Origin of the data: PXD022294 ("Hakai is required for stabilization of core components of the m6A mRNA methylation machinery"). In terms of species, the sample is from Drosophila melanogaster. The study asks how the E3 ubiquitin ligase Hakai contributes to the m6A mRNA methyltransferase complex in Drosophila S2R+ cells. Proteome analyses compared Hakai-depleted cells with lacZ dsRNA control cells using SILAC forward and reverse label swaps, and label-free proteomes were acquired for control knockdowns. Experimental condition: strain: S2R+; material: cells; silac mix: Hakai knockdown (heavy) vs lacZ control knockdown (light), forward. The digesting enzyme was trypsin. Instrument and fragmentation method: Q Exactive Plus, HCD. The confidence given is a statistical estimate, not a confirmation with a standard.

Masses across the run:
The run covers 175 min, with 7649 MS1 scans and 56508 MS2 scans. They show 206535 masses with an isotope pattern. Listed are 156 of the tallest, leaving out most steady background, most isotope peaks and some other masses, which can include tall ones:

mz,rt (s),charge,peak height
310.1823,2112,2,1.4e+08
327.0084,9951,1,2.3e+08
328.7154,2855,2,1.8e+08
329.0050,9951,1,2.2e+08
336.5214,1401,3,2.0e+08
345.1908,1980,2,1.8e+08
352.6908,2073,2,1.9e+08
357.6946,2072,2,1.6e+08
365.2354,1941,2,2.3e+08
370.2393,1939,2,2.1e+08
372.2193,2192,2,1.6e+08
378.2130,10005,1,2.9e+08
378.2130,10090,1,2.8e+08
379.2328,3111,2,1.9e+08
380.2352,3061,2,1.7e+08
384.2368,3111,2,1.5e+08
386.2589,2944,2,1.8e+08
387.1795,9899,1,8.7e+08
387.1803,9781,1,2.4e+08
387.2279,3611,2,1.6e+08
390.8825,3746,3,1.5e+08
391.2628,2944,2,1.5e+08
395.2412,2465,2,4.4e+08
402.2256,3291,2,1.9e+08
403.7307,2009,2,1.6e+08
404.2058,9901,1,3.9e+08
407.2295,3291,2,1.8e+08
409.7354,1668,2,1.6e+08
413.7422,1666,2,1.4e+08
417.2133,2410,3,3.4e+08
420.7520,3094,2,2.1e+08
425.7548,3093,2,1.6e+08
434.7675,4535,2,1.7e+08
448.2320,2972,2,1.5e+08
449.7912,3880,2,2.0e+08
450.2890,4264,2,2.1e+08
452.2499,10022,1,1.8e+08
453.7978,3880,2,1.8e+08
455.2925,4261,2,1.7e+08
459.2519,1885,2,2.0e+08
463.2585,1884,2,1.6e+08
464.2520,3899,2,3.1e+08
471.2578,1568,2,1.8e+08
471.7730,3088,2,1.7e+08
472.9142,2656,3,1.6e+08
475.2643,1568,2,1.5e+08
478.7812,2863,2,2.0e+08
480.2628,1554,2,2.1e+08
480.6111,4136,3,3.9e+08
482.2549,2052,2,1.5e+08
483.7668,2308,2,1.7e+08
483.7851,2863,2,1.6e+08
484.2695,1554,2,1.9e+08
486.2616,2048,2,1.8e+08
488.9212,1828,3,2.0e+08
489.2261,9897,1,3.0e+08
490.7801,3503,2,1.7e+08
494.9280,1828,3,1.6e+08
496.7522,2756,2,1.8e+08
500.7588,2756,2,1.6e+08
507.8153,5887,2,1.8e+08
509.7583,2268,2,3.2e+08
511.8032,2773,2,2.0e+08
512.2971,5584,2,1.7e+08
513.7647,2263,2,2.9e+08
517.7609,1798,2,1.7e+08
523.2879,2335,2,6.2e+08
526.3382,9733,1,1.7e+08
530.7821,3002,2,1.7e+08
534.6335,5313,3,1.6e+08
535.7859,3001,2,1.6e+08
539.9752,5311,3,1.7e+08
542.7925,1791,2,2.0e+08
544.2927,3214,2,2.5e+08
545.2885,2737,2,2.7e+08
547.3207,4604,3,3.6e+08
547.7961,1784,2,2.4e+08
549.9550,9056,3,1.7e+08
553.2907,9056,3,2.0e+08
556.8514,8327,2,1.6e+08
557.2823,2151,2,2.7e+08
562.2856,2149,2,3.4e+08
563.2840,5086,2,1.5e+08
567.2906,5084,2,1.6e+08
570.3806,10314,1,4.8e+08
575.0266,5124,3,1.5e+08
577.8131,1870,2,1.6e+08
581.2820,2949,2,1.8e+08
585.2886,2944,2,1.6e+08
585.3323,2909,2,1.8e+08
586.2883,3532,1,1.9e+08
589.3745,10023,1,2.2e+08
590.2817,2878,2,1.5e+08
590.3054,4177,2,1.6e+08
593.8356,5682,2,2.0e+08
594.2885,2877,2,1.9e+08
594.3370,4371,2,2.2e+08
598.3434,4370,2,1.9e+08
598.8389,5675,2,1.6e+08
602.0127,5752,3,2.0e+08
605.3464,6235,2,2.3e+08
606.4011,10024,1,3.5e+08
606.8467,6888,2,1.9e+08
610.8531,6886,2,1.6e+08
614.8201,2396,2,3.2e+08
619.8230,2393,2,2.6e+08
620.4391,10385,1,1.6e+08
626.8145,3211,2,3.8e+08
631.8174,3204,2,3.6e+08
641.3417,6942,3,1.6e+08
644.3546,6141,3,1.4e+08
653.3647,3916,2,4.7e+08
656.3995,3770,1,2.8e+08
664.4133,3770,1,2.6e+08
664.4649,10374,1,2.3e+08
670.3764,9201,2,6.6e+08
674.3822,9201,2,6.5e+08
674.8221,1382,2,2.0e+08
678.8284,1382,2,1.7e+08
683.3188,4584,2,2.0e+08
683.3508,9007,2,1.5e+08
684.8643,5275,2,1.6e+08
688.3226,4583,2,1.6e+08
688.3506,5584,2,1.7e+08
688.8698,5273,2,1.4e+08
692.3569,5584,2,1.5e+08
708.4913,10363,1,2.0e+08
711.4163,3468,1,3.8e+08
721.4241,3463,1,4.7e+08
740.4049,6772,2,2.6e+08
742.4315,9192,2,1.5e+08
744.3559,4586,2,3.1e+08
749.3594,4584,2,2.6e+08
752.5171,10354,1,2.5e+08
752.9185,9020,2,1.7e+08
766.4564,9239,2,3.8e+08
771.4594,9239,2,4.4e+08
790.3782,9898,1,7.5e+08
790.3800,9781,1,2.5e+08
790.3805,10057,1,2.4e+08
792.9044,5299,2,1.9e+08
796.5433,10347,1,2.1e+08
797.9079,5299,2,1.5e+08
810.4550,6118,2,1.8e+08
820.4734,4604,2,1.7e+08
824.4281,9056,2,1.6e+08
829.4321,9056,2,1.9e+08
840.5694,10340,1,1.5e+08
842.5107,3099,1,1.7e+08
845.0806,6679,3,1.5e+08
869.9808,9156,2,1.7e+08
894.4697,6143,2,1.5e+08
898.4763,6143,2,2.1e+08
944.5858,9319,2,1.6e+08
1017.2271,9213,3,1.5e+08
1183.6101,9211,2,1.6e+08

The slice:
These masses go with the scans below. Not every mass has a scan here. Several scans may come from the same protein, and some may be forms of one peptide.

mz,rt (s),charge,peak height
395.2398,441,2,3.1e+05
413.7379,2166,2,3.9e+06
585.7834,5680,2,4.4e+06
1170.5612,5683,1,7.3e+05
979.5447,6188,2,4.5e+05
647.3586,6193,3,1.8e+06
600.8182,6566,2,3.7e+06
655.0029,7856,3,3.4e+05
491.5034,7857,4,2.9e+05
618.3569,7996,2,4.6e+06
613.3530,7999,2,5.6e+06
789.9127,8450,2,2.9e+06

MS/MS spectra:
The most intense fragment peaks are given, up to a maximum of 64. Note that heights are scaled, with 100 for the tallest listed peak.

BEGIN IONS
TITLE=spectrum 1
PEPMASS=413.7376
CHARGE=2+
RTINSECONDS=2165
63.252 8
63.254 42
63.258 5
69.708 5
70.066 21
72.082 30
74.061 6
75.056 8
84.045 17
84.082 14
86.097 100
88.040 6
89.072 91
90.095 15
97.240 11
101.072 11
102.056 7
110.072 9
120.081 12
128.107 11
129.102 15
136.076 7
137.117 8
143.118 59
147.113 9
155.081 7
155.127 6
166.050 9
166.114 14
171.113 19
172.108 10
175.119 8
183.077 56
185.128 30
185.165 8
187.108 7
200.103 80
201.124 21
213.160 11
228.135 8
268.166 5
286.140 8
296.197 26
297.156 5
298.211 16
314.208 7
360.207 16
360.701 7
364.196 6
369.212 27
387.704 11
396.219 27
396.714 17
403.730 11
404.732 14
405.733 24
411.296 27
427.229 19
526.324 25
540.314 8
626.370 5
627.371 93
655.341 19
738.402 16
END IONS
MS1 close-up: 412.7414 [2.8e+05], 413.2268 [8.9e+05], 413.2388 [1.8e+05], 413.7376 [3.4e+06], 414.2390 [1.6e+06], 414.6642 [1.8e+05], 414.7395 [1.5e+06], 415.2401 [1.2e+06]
Ion assignments:
- 185.128: y(1)
- 298.211: y(2)
- 411.296: y(3)
- 526.324: y(4)
- 627.371: y(5)
- 200.103: b(2)
- 738.402: y(6)-NH3
- 369.212: y(6)-H2O²⁺
- 183.077: b(2)-NH3
- 172.108: a(2)
- 404.732: prec-H2O²⁺
- 74.061: immonium T
- 84.045: immonium Q-NH3
- 86.097: immonium L/I
- 88.040: immonium D
- 101.072: immonium Q
Leading candidate: AQTDLLR(+10)
How sure: secure

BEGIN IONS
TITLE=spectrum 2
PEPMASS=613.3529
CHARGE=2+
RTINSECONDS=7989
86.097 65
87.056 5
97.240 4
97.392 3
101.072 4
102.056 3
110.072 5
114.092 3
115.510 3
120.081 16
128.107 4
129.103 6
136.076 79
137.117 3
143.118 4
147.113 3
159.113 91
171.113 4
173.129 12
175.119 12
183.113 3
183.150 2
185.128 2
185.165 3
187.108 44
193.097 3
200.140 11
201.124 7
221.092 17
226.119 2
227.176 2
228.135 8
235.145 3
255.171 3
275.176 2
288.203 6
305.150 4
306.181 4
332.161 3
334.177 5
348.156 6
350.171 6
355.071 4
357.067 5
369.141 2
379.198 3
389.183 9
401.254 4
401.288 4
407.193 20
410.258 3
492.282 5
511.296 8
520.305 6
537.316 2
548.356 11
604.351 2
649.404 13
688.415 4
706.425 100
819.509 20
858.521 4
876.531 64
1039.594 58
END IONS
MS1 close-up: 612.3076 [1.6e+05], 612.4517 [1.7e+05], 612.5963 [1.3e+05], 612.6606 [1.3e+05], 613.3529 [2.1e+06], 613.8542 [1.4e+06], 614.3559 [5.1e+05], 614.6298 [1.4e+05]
Ion assignments:
- 175.119: y(1)
- 288.203: y(2)
- 401.288: y(3)
- 548.356: y(4)
- 649.404: y(5)
- 706.425: y(6)
- 819.509: y(7)
- 410.258: y(7)²⁺
- 876.531: y(8)
- 1039.594: y(9)
- 520.305: y(9)²⁺
- 187.108: b(2)
- 350.171: b(3)
- 407.193: b(4)
- 688.415: y(6)-H2O
- 401.254: y(7)-H2O²⁺
- 858.521: y(8)-H2O
- 511.296: y(9)-H2O²⁺
- 332.161: b(3)-H2O
- 389.183: b(4)-H2O
- 159.113: a(2)
- 379.198: a(4)
- 604.351: prec-H2O²⁺
- 143.118: internal GI-CO
- 171.113: internal GI
- 193.097: internal YG-CO
- 221.092: internal YG
- 227.176: internal LL
- 228.135: internal GIG
- 334.177: internal YGI
- 86.097: immonium L/I
- 120.081: immonium F
- 136.076: immonium Y
Leading candidate: SVYGIGTFLLR
How sure: secure

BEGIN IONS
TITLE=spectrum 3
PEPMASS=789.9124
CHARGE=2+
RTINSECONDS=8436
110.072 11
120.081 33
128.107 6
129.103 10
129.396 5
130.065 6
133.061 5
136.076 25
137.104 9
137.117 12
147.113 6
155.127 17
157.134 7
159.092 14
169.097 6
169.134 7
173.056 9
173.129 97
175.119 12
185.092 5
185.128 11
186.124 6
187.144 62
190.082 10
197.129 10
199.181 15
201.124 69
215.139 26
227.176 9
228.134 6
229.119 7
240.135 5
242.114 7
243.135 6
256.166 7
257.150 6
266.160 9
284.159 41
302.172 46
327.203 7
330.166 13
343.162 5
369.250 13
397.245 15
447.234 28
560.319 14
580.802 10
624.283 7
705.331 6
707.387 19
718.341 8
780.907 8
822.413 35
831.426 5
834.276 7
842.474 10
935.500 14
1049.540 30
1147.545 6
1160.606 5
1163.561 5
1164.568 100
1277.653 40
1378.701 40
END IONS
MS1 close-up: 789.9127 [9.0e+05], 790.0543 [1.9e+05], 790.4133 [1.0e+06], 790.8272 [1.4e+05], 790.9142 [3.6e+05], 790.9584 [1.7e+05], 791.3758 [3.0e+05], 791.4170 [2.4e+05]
Ion assignments:
- 155.127: y(1)
- 447.234: y(3)
- 560.319: y(4)
- 707.387: y(5)
- 822.413: y(6)
- 935.500: y(7)
- 1049.540: y(8)
- 1164.568: y(9)
- 1277.653: y(10)
- 1378.701: y(11)
- 201.124: b(2)
- 302.172: b(3)
- 137.117: y(1)-H2O
- 266.160: y(2)-H2O
- 1147.545: y(9)-NH3
- 284.159: b(3)-H2O
- 397.245: b(4)-H2O
- 173.129: a(2)
- 780.907: prec-H2O²⁺
- 187.144: internal LT-CO
- 197.129: internal LT-H2O
- 215.139: internal LT
- 228.134: internal NL
- 229.119: internal ID
- 330.166: internal TID
- 343.162: internal IDN
- 120.081: immonium F
- 136.076: immonium Y
Leading candidate: SLTIDNLDFLYEK(+8)
How sure: secure

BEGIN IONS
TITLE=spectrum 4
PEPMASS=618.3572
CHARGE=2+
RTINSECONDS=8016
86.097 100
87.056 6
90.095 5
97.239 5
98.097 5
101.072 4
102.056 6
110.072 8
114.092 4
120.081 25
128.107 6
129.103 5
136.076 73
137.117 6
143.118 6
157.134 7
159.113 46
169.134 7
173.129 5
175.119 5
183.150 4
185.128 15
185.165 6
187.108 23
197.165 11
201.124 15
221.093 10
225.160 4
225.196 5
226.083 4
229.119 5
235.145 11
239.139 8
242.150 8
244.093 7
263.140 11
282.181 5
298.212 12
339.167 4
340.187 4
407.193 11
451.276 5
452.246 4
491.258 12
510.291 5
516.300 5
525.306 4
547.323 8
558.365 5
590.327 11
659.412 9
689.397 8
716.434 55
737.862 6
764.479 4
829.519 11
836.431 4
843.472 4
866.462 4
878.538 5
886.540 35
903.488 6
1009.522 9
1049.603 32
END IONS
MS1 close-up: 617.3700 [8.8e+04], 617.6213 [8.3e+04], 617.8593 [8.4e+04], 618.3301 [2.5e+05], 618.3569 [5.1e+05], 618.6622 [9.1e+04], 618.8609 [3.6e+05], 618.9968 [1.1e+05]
Relative to scan 2, this peptide measures about 10.01 Da heavier. The peaks in common include scan 2's b(2) and b(4). Moved by the same mass: that scan's y(1) to 185.128, y(2) to 298.212, y(4) to 558.365, y(5) to 659.412, y(6) to 716.434.
Ion assignments:
- 185.128: y(1)
- 298.212: y(2)
- 558.365: y(4)
- 659.412: y(5)
- 716.434: y(6)
- 829.519: y(7)
- 886.540: y(8)
- 1049.603: y(9)
- 525.306: y(9)²⁺
- 187.108: b(2)
- 407.193: b(4)
- 516.300: y(9)-H2O²⁺
- 159.113: a(2)
- 221.093: internal YG
- 235.145: internal VY-CO
- 263.140: internal VY
- 86.097: immonium L/I
- 120.081: immonium F
- 136.076: immonium Y
Leading candidate: SVYGIGTFLLR(+10)
How sure: secure

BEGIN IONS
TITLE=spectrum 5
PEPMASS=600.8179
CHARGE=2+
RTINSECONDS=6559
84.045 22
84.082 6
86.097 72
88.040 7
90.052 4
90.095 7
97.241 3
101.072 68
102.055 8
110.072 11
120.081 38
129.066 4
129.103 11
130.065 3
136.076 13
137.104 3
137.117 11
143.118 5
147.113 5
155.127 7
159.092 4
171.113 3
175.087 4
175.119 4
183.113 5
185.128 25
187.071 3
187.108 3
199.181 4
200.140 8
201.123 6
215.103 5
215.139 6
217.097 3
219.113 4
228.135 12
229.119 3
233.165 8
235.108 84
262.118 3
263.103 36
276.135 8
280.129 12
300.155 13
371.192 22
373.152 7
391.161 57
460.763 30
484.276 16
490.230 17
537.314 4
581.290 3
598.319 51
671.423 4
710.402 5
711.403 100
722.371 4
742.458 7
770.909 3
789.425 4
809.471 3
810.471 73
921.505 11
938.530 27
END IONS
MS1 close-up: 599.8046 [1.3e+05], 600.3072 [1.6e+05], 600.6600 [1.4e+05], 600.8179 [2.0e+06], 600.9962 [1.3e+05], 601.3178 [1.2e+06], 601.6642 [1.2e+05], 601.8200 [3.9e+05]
Ion assignments:
- 185.128: y(1)
- 300.155: y(2)
- 371.192: y(3)
- 484.276: y(4)
- 598.319: y(5)
- 711.403: y(6)
- 810.471: y(7)
- 938.530: y(8)
- 263.103: b(2)
- 391.161: b(3)
- 490.230: b(4)
- 581.290: y(5)-NH3
- 921.505: y(8)-NH3
- 460.763: y(8)-H2O²⁺
- 373.152: b(3)-H2O
- 88.040: a(1)
- 235.108: a(2)
- 187.071: internal AD
- 200.140: internal QV-CO
- 228.135: internal QV
- 276.135: internal FQ
- 84.045: immonium Q-NH3
- 86.097: immonium L/I
- 101.072: immonium Q
- 120.081: immonium F
Leading candidate: DFQVLNLADR(+10)
How sure: secure

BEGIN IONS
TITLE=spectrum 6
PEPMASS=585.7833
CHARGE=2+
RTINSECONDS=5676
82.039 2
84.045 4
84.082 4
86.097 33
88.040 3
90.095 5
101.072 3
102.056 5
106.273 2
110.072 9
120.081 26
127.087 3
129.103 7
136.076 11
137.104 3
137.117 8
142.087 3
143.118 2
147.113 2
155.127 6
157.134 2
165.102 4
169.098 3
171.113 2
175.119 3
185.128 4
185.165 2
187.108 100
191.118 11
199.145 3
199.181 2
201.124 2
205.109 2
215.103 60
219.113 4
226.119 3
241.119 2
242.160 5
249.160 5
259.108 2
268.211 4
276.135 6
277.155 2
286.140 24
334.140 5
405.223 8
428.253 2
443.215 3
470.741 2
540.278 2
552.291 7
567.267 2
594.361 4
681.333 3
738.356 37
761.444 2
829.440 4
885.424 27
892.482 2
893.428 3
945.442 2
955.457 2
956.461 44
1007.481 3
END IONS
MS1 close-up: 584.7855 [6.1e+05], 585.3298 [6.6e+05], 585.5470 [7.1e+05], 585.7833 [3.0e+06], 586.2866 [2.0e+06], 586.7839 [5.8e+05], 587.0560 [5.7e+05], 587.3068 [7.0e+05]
Ion assignments:
- 155.127: y(1)
- 242.160: y(2)
- 405.223: y(3)
- 552.291: y(4)
- 681.333: y(5)
- 738.356: y(6)
- 885.424: y(7)
- 443.215: y(7)²⁺
- 956.461: y(8)
- 215.103: b(2)
- 286.140: b(3)
- 137.117: y(1)-H2O
- 88.040: a(1)
- 187.108: a(2)
- 143.118: internal VA-CO
- 171.113: internal VA
- 191.118: internal AF-CO
- 219.113: internal AF
- 276.135: internal AFG
- 334.140: internal FGE
- 84.045: immonium E-H2O
- 102.056: immonium E
- 120.081: immonium F
- 136.076: immonium Y
Leading candidate: DVAFGEFYSK(+8)
How sure: secure

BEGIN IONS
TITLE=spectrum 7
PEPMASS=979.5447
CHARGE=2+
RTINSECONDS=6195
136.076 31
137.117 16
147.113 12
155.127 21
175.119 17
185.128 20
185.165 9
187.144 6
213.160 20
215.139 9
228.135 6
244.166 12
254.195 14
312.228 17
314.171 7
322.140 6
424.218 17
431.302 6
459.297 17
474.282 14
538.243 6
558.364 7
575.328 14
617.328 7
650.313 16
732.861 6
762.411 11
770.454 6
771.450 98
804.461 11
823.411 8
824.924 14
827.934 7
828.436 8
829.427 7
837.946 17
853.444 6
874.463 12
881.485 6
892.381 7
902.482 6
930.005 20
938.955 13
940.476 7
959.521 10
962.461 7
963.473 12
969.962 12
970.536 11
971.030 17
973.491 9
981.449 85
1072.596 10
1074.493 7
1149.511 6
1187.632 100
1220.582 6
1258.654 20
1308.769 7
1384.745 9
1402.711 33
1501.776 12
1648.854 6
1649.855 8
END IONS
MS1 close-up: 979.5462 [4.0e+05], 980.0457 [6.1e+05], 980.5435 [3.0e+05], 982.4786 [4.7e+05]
Ion assignments:
- 155.127: y(1)
- 254.195: y(2)
- 474.282: y(4)
- 575.328: y(5)
- 771.450: y(7)
- 1308.769: y(12)
- 424.218: b(3)
- 650.313: b(5)
- 959.521: b(8)
- 1072.596: b(9)
- 1187.632: b(10)
- 902.482: b(16)²⁺
- 137.117: y(1)-H2O
- 762.411: b(14)-H2O²⁺
- 970.536: prec-H2O²⁺
- 971.030: prec-NH3²⁺
- 185.165: internal LV-CO
- 213.160: internal LV
- 322.140: internal TGY
- 617.328: internal PVTGYV
- 136.076: immonium Y
Leading candidate: R(+10)QEPEPLVLDPVTGYVK(+8)
How sure: secure

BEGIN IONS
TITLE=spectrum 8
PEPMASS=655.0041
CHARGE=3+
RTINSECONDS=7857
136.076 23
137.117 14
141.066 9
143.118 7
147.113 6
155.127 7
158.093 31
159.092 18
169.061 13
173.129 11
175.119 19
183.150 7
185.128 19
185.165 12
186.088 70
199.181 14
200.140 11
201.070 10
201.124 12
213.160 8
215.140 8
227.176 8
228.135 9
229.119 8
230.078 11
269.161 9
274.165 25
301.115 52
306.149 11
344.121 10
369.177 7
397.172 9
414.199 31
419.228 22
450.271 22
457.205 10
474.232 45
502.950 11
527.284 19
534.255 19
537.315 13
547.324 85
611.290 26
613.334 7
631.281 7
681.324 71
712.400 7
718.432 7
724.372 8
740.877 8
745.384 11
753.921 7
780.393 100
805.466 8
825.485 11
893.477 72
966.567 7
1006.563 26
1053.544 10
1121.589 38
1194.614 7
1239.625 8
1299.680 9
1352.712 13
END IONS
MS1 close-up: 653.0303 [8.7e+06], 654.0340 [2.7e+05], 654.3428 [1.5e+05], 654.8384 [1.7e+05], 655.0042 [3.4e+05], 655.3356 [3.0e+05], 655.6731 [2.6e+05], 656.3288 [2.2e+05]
Ion assignments:
- 175.119: y(1)
- 474.232: y(4)
- 611.290: y(5)
- 306.149: y(5)²⁺
- 724.372: y(6)
- 613.334: b(5)
- 712.400: b(6)
- 825.485: b(7)
- 1053.544: b(8)
- 1239.625: b(9)
- 1352.712: b(10)
- 745.384: b(11)²⁺
- 158.093: y(1)-NH3
- 457.205: y(4)-NH3
- 159.092: immonium W
Leading candidate: IRDLDVLC(nem)WLHPSDR
How sure: secure

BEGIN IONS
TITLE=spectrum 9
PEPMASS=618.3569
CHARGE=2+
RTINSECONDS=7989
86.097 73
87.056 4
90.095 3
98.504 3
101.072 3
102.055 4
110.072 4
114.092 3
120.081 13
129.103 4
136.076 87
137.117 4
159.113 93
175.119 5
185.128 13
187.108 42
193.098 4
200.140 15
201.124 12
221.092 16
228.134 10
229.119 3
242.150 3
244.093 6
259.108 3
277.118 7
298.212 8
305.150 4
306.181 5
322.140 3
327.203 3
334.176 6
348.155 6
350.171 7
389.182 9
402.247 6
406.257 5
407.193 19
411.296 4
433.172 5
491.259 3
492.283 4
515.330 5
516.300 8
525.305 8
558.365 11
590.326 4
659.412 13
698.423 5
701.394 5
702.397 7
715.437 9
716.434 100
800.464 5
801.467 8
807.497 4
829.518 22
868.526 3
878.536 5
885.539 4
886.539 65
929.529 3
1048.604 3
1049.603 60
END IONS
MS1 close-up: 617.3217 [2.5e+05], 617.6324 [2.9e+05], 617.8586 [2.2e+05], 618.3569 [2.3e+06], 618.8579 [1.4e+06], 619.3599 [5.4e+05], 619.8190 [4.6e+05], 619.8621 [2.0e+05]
Same precursor as scan 4 and at about the same time. Recurring here: scan 4's y(2), y(4), y(5), y(6), y(7), y(8), y(9) and y(9)²⁺.
Ion assignments:
- 185.128: y(1)
- 298.212: y(2)
- 411.296: y(3)
- 558.365: y(4)
- 659.412: y(5)
- 716.434: y(6)
- 829.518: y(7)
- 886.539: y(8)
- 1049.603: y(9)
- 525.305: y(9)²⁺
- 187.108: b(2)
- 350.171: b(3)
- 407.193: b(4)
- 698.423: y(6)-H2O
- 406.257: y(7)-H2O²⁺
- 868.526: y(8)-H2O
- 516.300: y(9)-H2O²⁺
- 389.182: b(4)-H2O
- 159.113: a(2)
- 193.098: internal YG-CO
- 221.092: internal YG
- 228.134: internal GIG
- 334.176: internal YGI
- 86.097: immonium L/I
- 120.081: immonium F
- 136.076: immonium Y
Leading candidate: SVYGIGTFLLR(+10)
How sure: secure

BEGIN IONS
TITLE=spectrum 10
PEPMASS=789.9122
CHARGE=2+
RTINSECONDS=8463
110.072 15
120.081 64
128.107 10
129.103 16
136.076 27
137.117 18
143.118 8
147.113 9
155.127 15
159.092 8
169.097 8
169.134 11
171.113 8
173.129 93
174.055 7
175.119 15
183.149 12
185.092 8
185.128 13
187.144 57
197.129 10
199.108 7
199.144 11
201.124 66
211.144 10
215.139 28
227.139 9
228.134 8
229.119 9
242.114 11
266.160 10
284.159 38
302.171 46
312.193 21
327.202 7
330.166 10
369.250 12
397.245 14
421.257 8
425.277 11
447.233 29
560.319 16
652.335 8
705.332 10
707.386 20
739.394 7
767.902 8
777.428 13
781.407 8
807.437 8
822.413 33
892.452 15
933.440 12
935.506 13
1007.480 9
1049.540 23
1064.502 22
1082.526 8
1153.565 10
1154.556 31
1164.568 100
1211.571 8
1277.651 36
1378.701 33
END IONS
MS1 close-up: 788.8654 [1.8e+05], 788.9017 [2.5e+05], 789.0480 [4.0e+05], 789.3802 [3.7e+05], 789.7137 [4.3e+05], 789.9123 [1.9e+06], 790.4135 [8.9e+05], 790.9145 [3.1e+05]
Same precursor as scan 3 and at about the same time. Recurring here: that scan's y(4), y(5), y(6), y(7), y(8), y(9), y(10) and y(11).
Ion assignments:
- 155.127: y(1)
- 447.233: y(3)
- 560.319: y(4)
- 707.386: y(5)
- 822.413: y(6)
- 935.506: y(7)
- 1049.540: y(8)
- 1164.568: y(9)
- 1277.651: y(10)
- 1378.701: y(11)
- 201.124: b(2)
- 302.171: b(3)
- 137.117: y(1)-H2O
- 266.160: y(2)-H2O
- 284.159: b(3)-H2O
- 397.245: b(4)-H2O
- 739.394: b(7)-H2O
- 173.129: a(2)
- 187.144: internal LT-CO
- 197.129: internal LT-H2O
- 215.139: internal LT
- 228.134: internal NL
- 229.119: internal ID
- 330.166: internal TID
- 120.081: immonium F
- 136.076: immonium Y
Leading candidate: SLTIDNLDFLYEK(+8)
How sure: secure

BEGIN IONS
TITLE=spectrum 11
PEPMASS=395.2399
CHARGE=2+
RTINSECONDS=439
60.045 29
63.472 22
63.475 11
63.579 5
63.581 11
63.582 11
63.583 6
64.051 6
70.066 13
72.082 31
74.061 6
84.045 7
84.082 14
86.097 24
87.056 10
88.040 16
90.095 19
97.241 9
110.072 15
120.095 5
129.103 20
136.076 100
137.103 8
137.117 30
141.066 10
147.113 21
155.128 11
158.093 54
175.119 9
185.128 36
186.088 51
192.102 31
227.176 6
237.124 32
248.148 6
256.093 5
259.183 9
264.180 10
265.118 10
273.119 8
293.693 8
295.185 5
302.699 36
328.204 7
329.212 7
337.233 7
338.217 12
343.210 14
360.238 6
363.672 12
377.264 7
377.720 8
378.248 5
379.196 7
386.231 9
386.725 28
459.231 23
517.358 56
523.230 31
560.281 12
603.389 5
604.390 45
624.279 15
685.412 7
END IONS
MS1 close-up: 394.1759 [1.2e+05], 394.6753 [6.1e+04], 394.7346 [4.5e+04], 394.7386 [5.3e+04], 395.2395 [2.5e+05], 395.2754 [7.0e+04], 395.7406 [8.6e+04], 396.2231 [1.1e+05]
Ion assignments:
- 185.128: y(1)
- 517.358: y(4)
- 259.183: y(4)²⁺
- 604.390: y(5)
- 302.699: y(5)²⁺
- 338.217: y(6)²⁺
- 186.088: b(2)
- 273.119: b(3)
- 293.693: y(5)-H2O²⁺
- 329.212: y(6)-H2O²⁺
- 256.093: b(3)-NH3
- 87.056: a(1)
- 158.093: a(2)
- 386.231: prec-H2O²⁺
- 386.725: prec-NH3²⁺
- 60.045: immonium S
- 70.066: immonium P
- 72.082: immonium V
Leading candidate: NASPVK(+8)R(+10)
How sure: probable

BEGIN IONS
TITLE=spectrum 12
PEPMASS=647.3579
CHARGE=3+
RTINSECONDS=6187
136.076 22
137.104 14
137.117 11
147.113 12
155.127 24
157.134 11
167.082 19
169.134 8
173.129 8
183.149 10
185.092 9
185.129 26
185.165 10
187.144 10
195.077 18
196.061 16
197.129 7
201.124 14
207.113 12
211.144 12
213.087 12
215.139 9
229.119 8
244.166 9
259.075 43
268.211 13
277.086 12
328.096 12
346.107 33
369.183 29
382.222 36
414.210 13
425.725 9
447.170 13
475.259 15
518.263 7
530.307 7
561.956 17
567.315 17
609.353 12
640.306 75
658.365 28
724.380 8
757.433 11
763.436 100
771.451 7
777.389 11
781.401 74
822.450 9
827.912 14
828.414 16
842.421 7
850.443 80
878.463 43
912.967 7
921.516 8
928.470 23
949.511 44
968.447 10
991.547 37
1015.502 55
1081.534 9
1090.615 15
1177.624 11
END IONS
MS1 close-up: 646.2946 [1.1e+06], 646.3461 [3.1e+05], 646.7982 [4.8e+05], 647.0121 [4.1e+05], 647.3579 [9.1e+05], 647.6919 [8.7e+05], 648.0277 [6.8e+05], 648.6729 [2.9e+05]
Ion assignments:
- 147.113: y(1)
- 567.315: y(5)
- 763.436: y(7)
- 382.222: y(7)²⁺
- 878.463: y(8)
- 991.547: y(9)
- 1090.615: y(10)
- 414.210: b(3)
- 640.306: b(5)
- 369.183: b(6)²⁺
- 850.443: b(7)
- 425.725: b(7)²⁺
- 949.511: b(8)
- 475.259: b(8)²⁺
- 1177.624: b(10)
- 822.450: a(7)
- 921.516: a(8)
- 169.134: internal PV-CO
- 173.129: internal VT-CO
- 183.149: internal PL-CO
- 185.092: internal DP-CO
- 197.129: internal PV
- 201.124: internal VT
- 211.144: internal PL
- 213.087: internal DP
- 229.119: internal LD
- 518.263: internal PVTGY
- 136.076: immonium Y
Leading candidate: RQEPEPLVLDPVTGYVK
How sure: secure

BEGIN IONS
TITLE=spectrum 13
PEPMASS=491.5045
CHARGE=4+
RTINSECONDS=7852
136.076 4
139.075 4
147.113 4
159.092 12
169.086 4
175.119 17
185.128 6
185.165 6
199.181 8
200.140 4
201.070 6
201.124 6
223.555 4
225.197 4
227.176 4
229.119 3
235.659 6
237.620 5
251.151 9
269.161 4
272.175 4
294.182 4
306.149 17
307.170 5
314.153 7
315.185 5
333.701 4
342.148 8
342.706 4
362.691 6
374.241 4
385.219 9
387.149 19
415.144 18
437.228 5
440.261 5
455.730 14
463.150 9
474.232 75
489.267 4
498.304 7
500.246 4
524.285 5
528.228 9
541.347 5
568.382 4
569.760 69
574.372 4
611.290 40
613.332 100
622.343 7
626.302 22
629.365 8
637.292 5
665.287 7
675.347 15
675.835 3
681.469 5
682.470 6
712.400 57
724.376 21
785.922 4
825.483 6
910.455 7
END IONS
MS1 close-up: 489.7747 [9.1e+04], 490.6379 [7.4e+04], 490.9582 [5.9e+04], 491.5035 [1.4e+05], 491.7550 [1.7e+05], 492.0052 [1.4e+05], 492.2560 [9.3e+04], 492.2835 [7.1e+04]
Same neutral mass as scan 8, at another charge and at about the same time. The peaks in common include that scan's b(5), b(6), b(7), y(1), y(4), y(5), y(5)²⁺ and y(6).
Ion assignments:
- 175.119: y(1)
- 474.232: y(4)
- 237.620: y(4)²⁺
- 611.290: y(5)
- 306.149: y(5)²⁺
- 724.376: y(6)
- 362.691: y(6)²⁺
- 910.455: y(7)
- 455.730: y(7)²⁺
- 569.760: y(8)²⁺
- 626.302: y(9)²⁺
- 675.835: y(10)²⁺
- 385.219: b(3)
- 498.304: b(4)
- 613.332: b(5)
- 307.170: b(5)²⁺
- 712.400: b(6)
- 825.483: b(7)
- 201.124: internal DL-CO
- 229.119: internal DL
- 251.151: internal LH
- 314.153: internal LC(nem)-CO
- 342.148: internal LC(nem)
- 387.149: internal C(nem)W-CO
- 415.144: internal C(nem)W
- 437.228: internal WLH
- 500.246: internal RDLD
- 528.228: internal LC(nem)W
- 665.287: internal C(nem)WLH
- 159.092: immonium W
Leading candidate: IRDLDVLC(nem)WLHPSDR
How sure: secure

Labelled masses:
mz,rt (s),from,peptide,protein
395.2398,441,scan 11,NASPVK(+8)R(+10),Stat92E
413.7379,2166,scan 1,AQTDLLR(+10),Stat92E
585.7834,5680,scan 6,DVAFGEFYSK(+8),Stat92E
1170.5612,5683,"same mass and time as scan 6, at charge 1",DVAFGEFYSK(+8),Stat92E
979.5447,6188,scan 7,R(+10)QEPEPLVLDPVTGYVK(+8),Stat92E
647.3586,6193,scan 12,RQEPEPLVLDPVTGYVK,Stat92E
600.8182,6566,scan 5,DFQVLNLADR(+10),Stat92E
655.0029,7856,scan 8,IRDLDVLC(nem)WLHPSDR,Stat92E
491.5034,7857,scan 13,IRDLDVLC(nem)WLHPSDR,Stat92E
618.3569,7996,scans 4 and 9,SVYGIGTFLLR(+10),Stat92E
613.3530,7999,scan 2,SVYGIGTFLLR,Stat92E
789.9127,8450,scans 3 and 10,SLTIDNLDFLYEK(+8),Stat92E

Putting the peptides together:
- Scans 1, 2, 3, 4, 5, 6, 7, 8, 9, 10, 11, 12 and 13: 8 peptides of Signal transducer and transcription activator (Stat92E, Q24151). These scans cover residues 536-548, 608-625 and 655-713 of its 761 residues.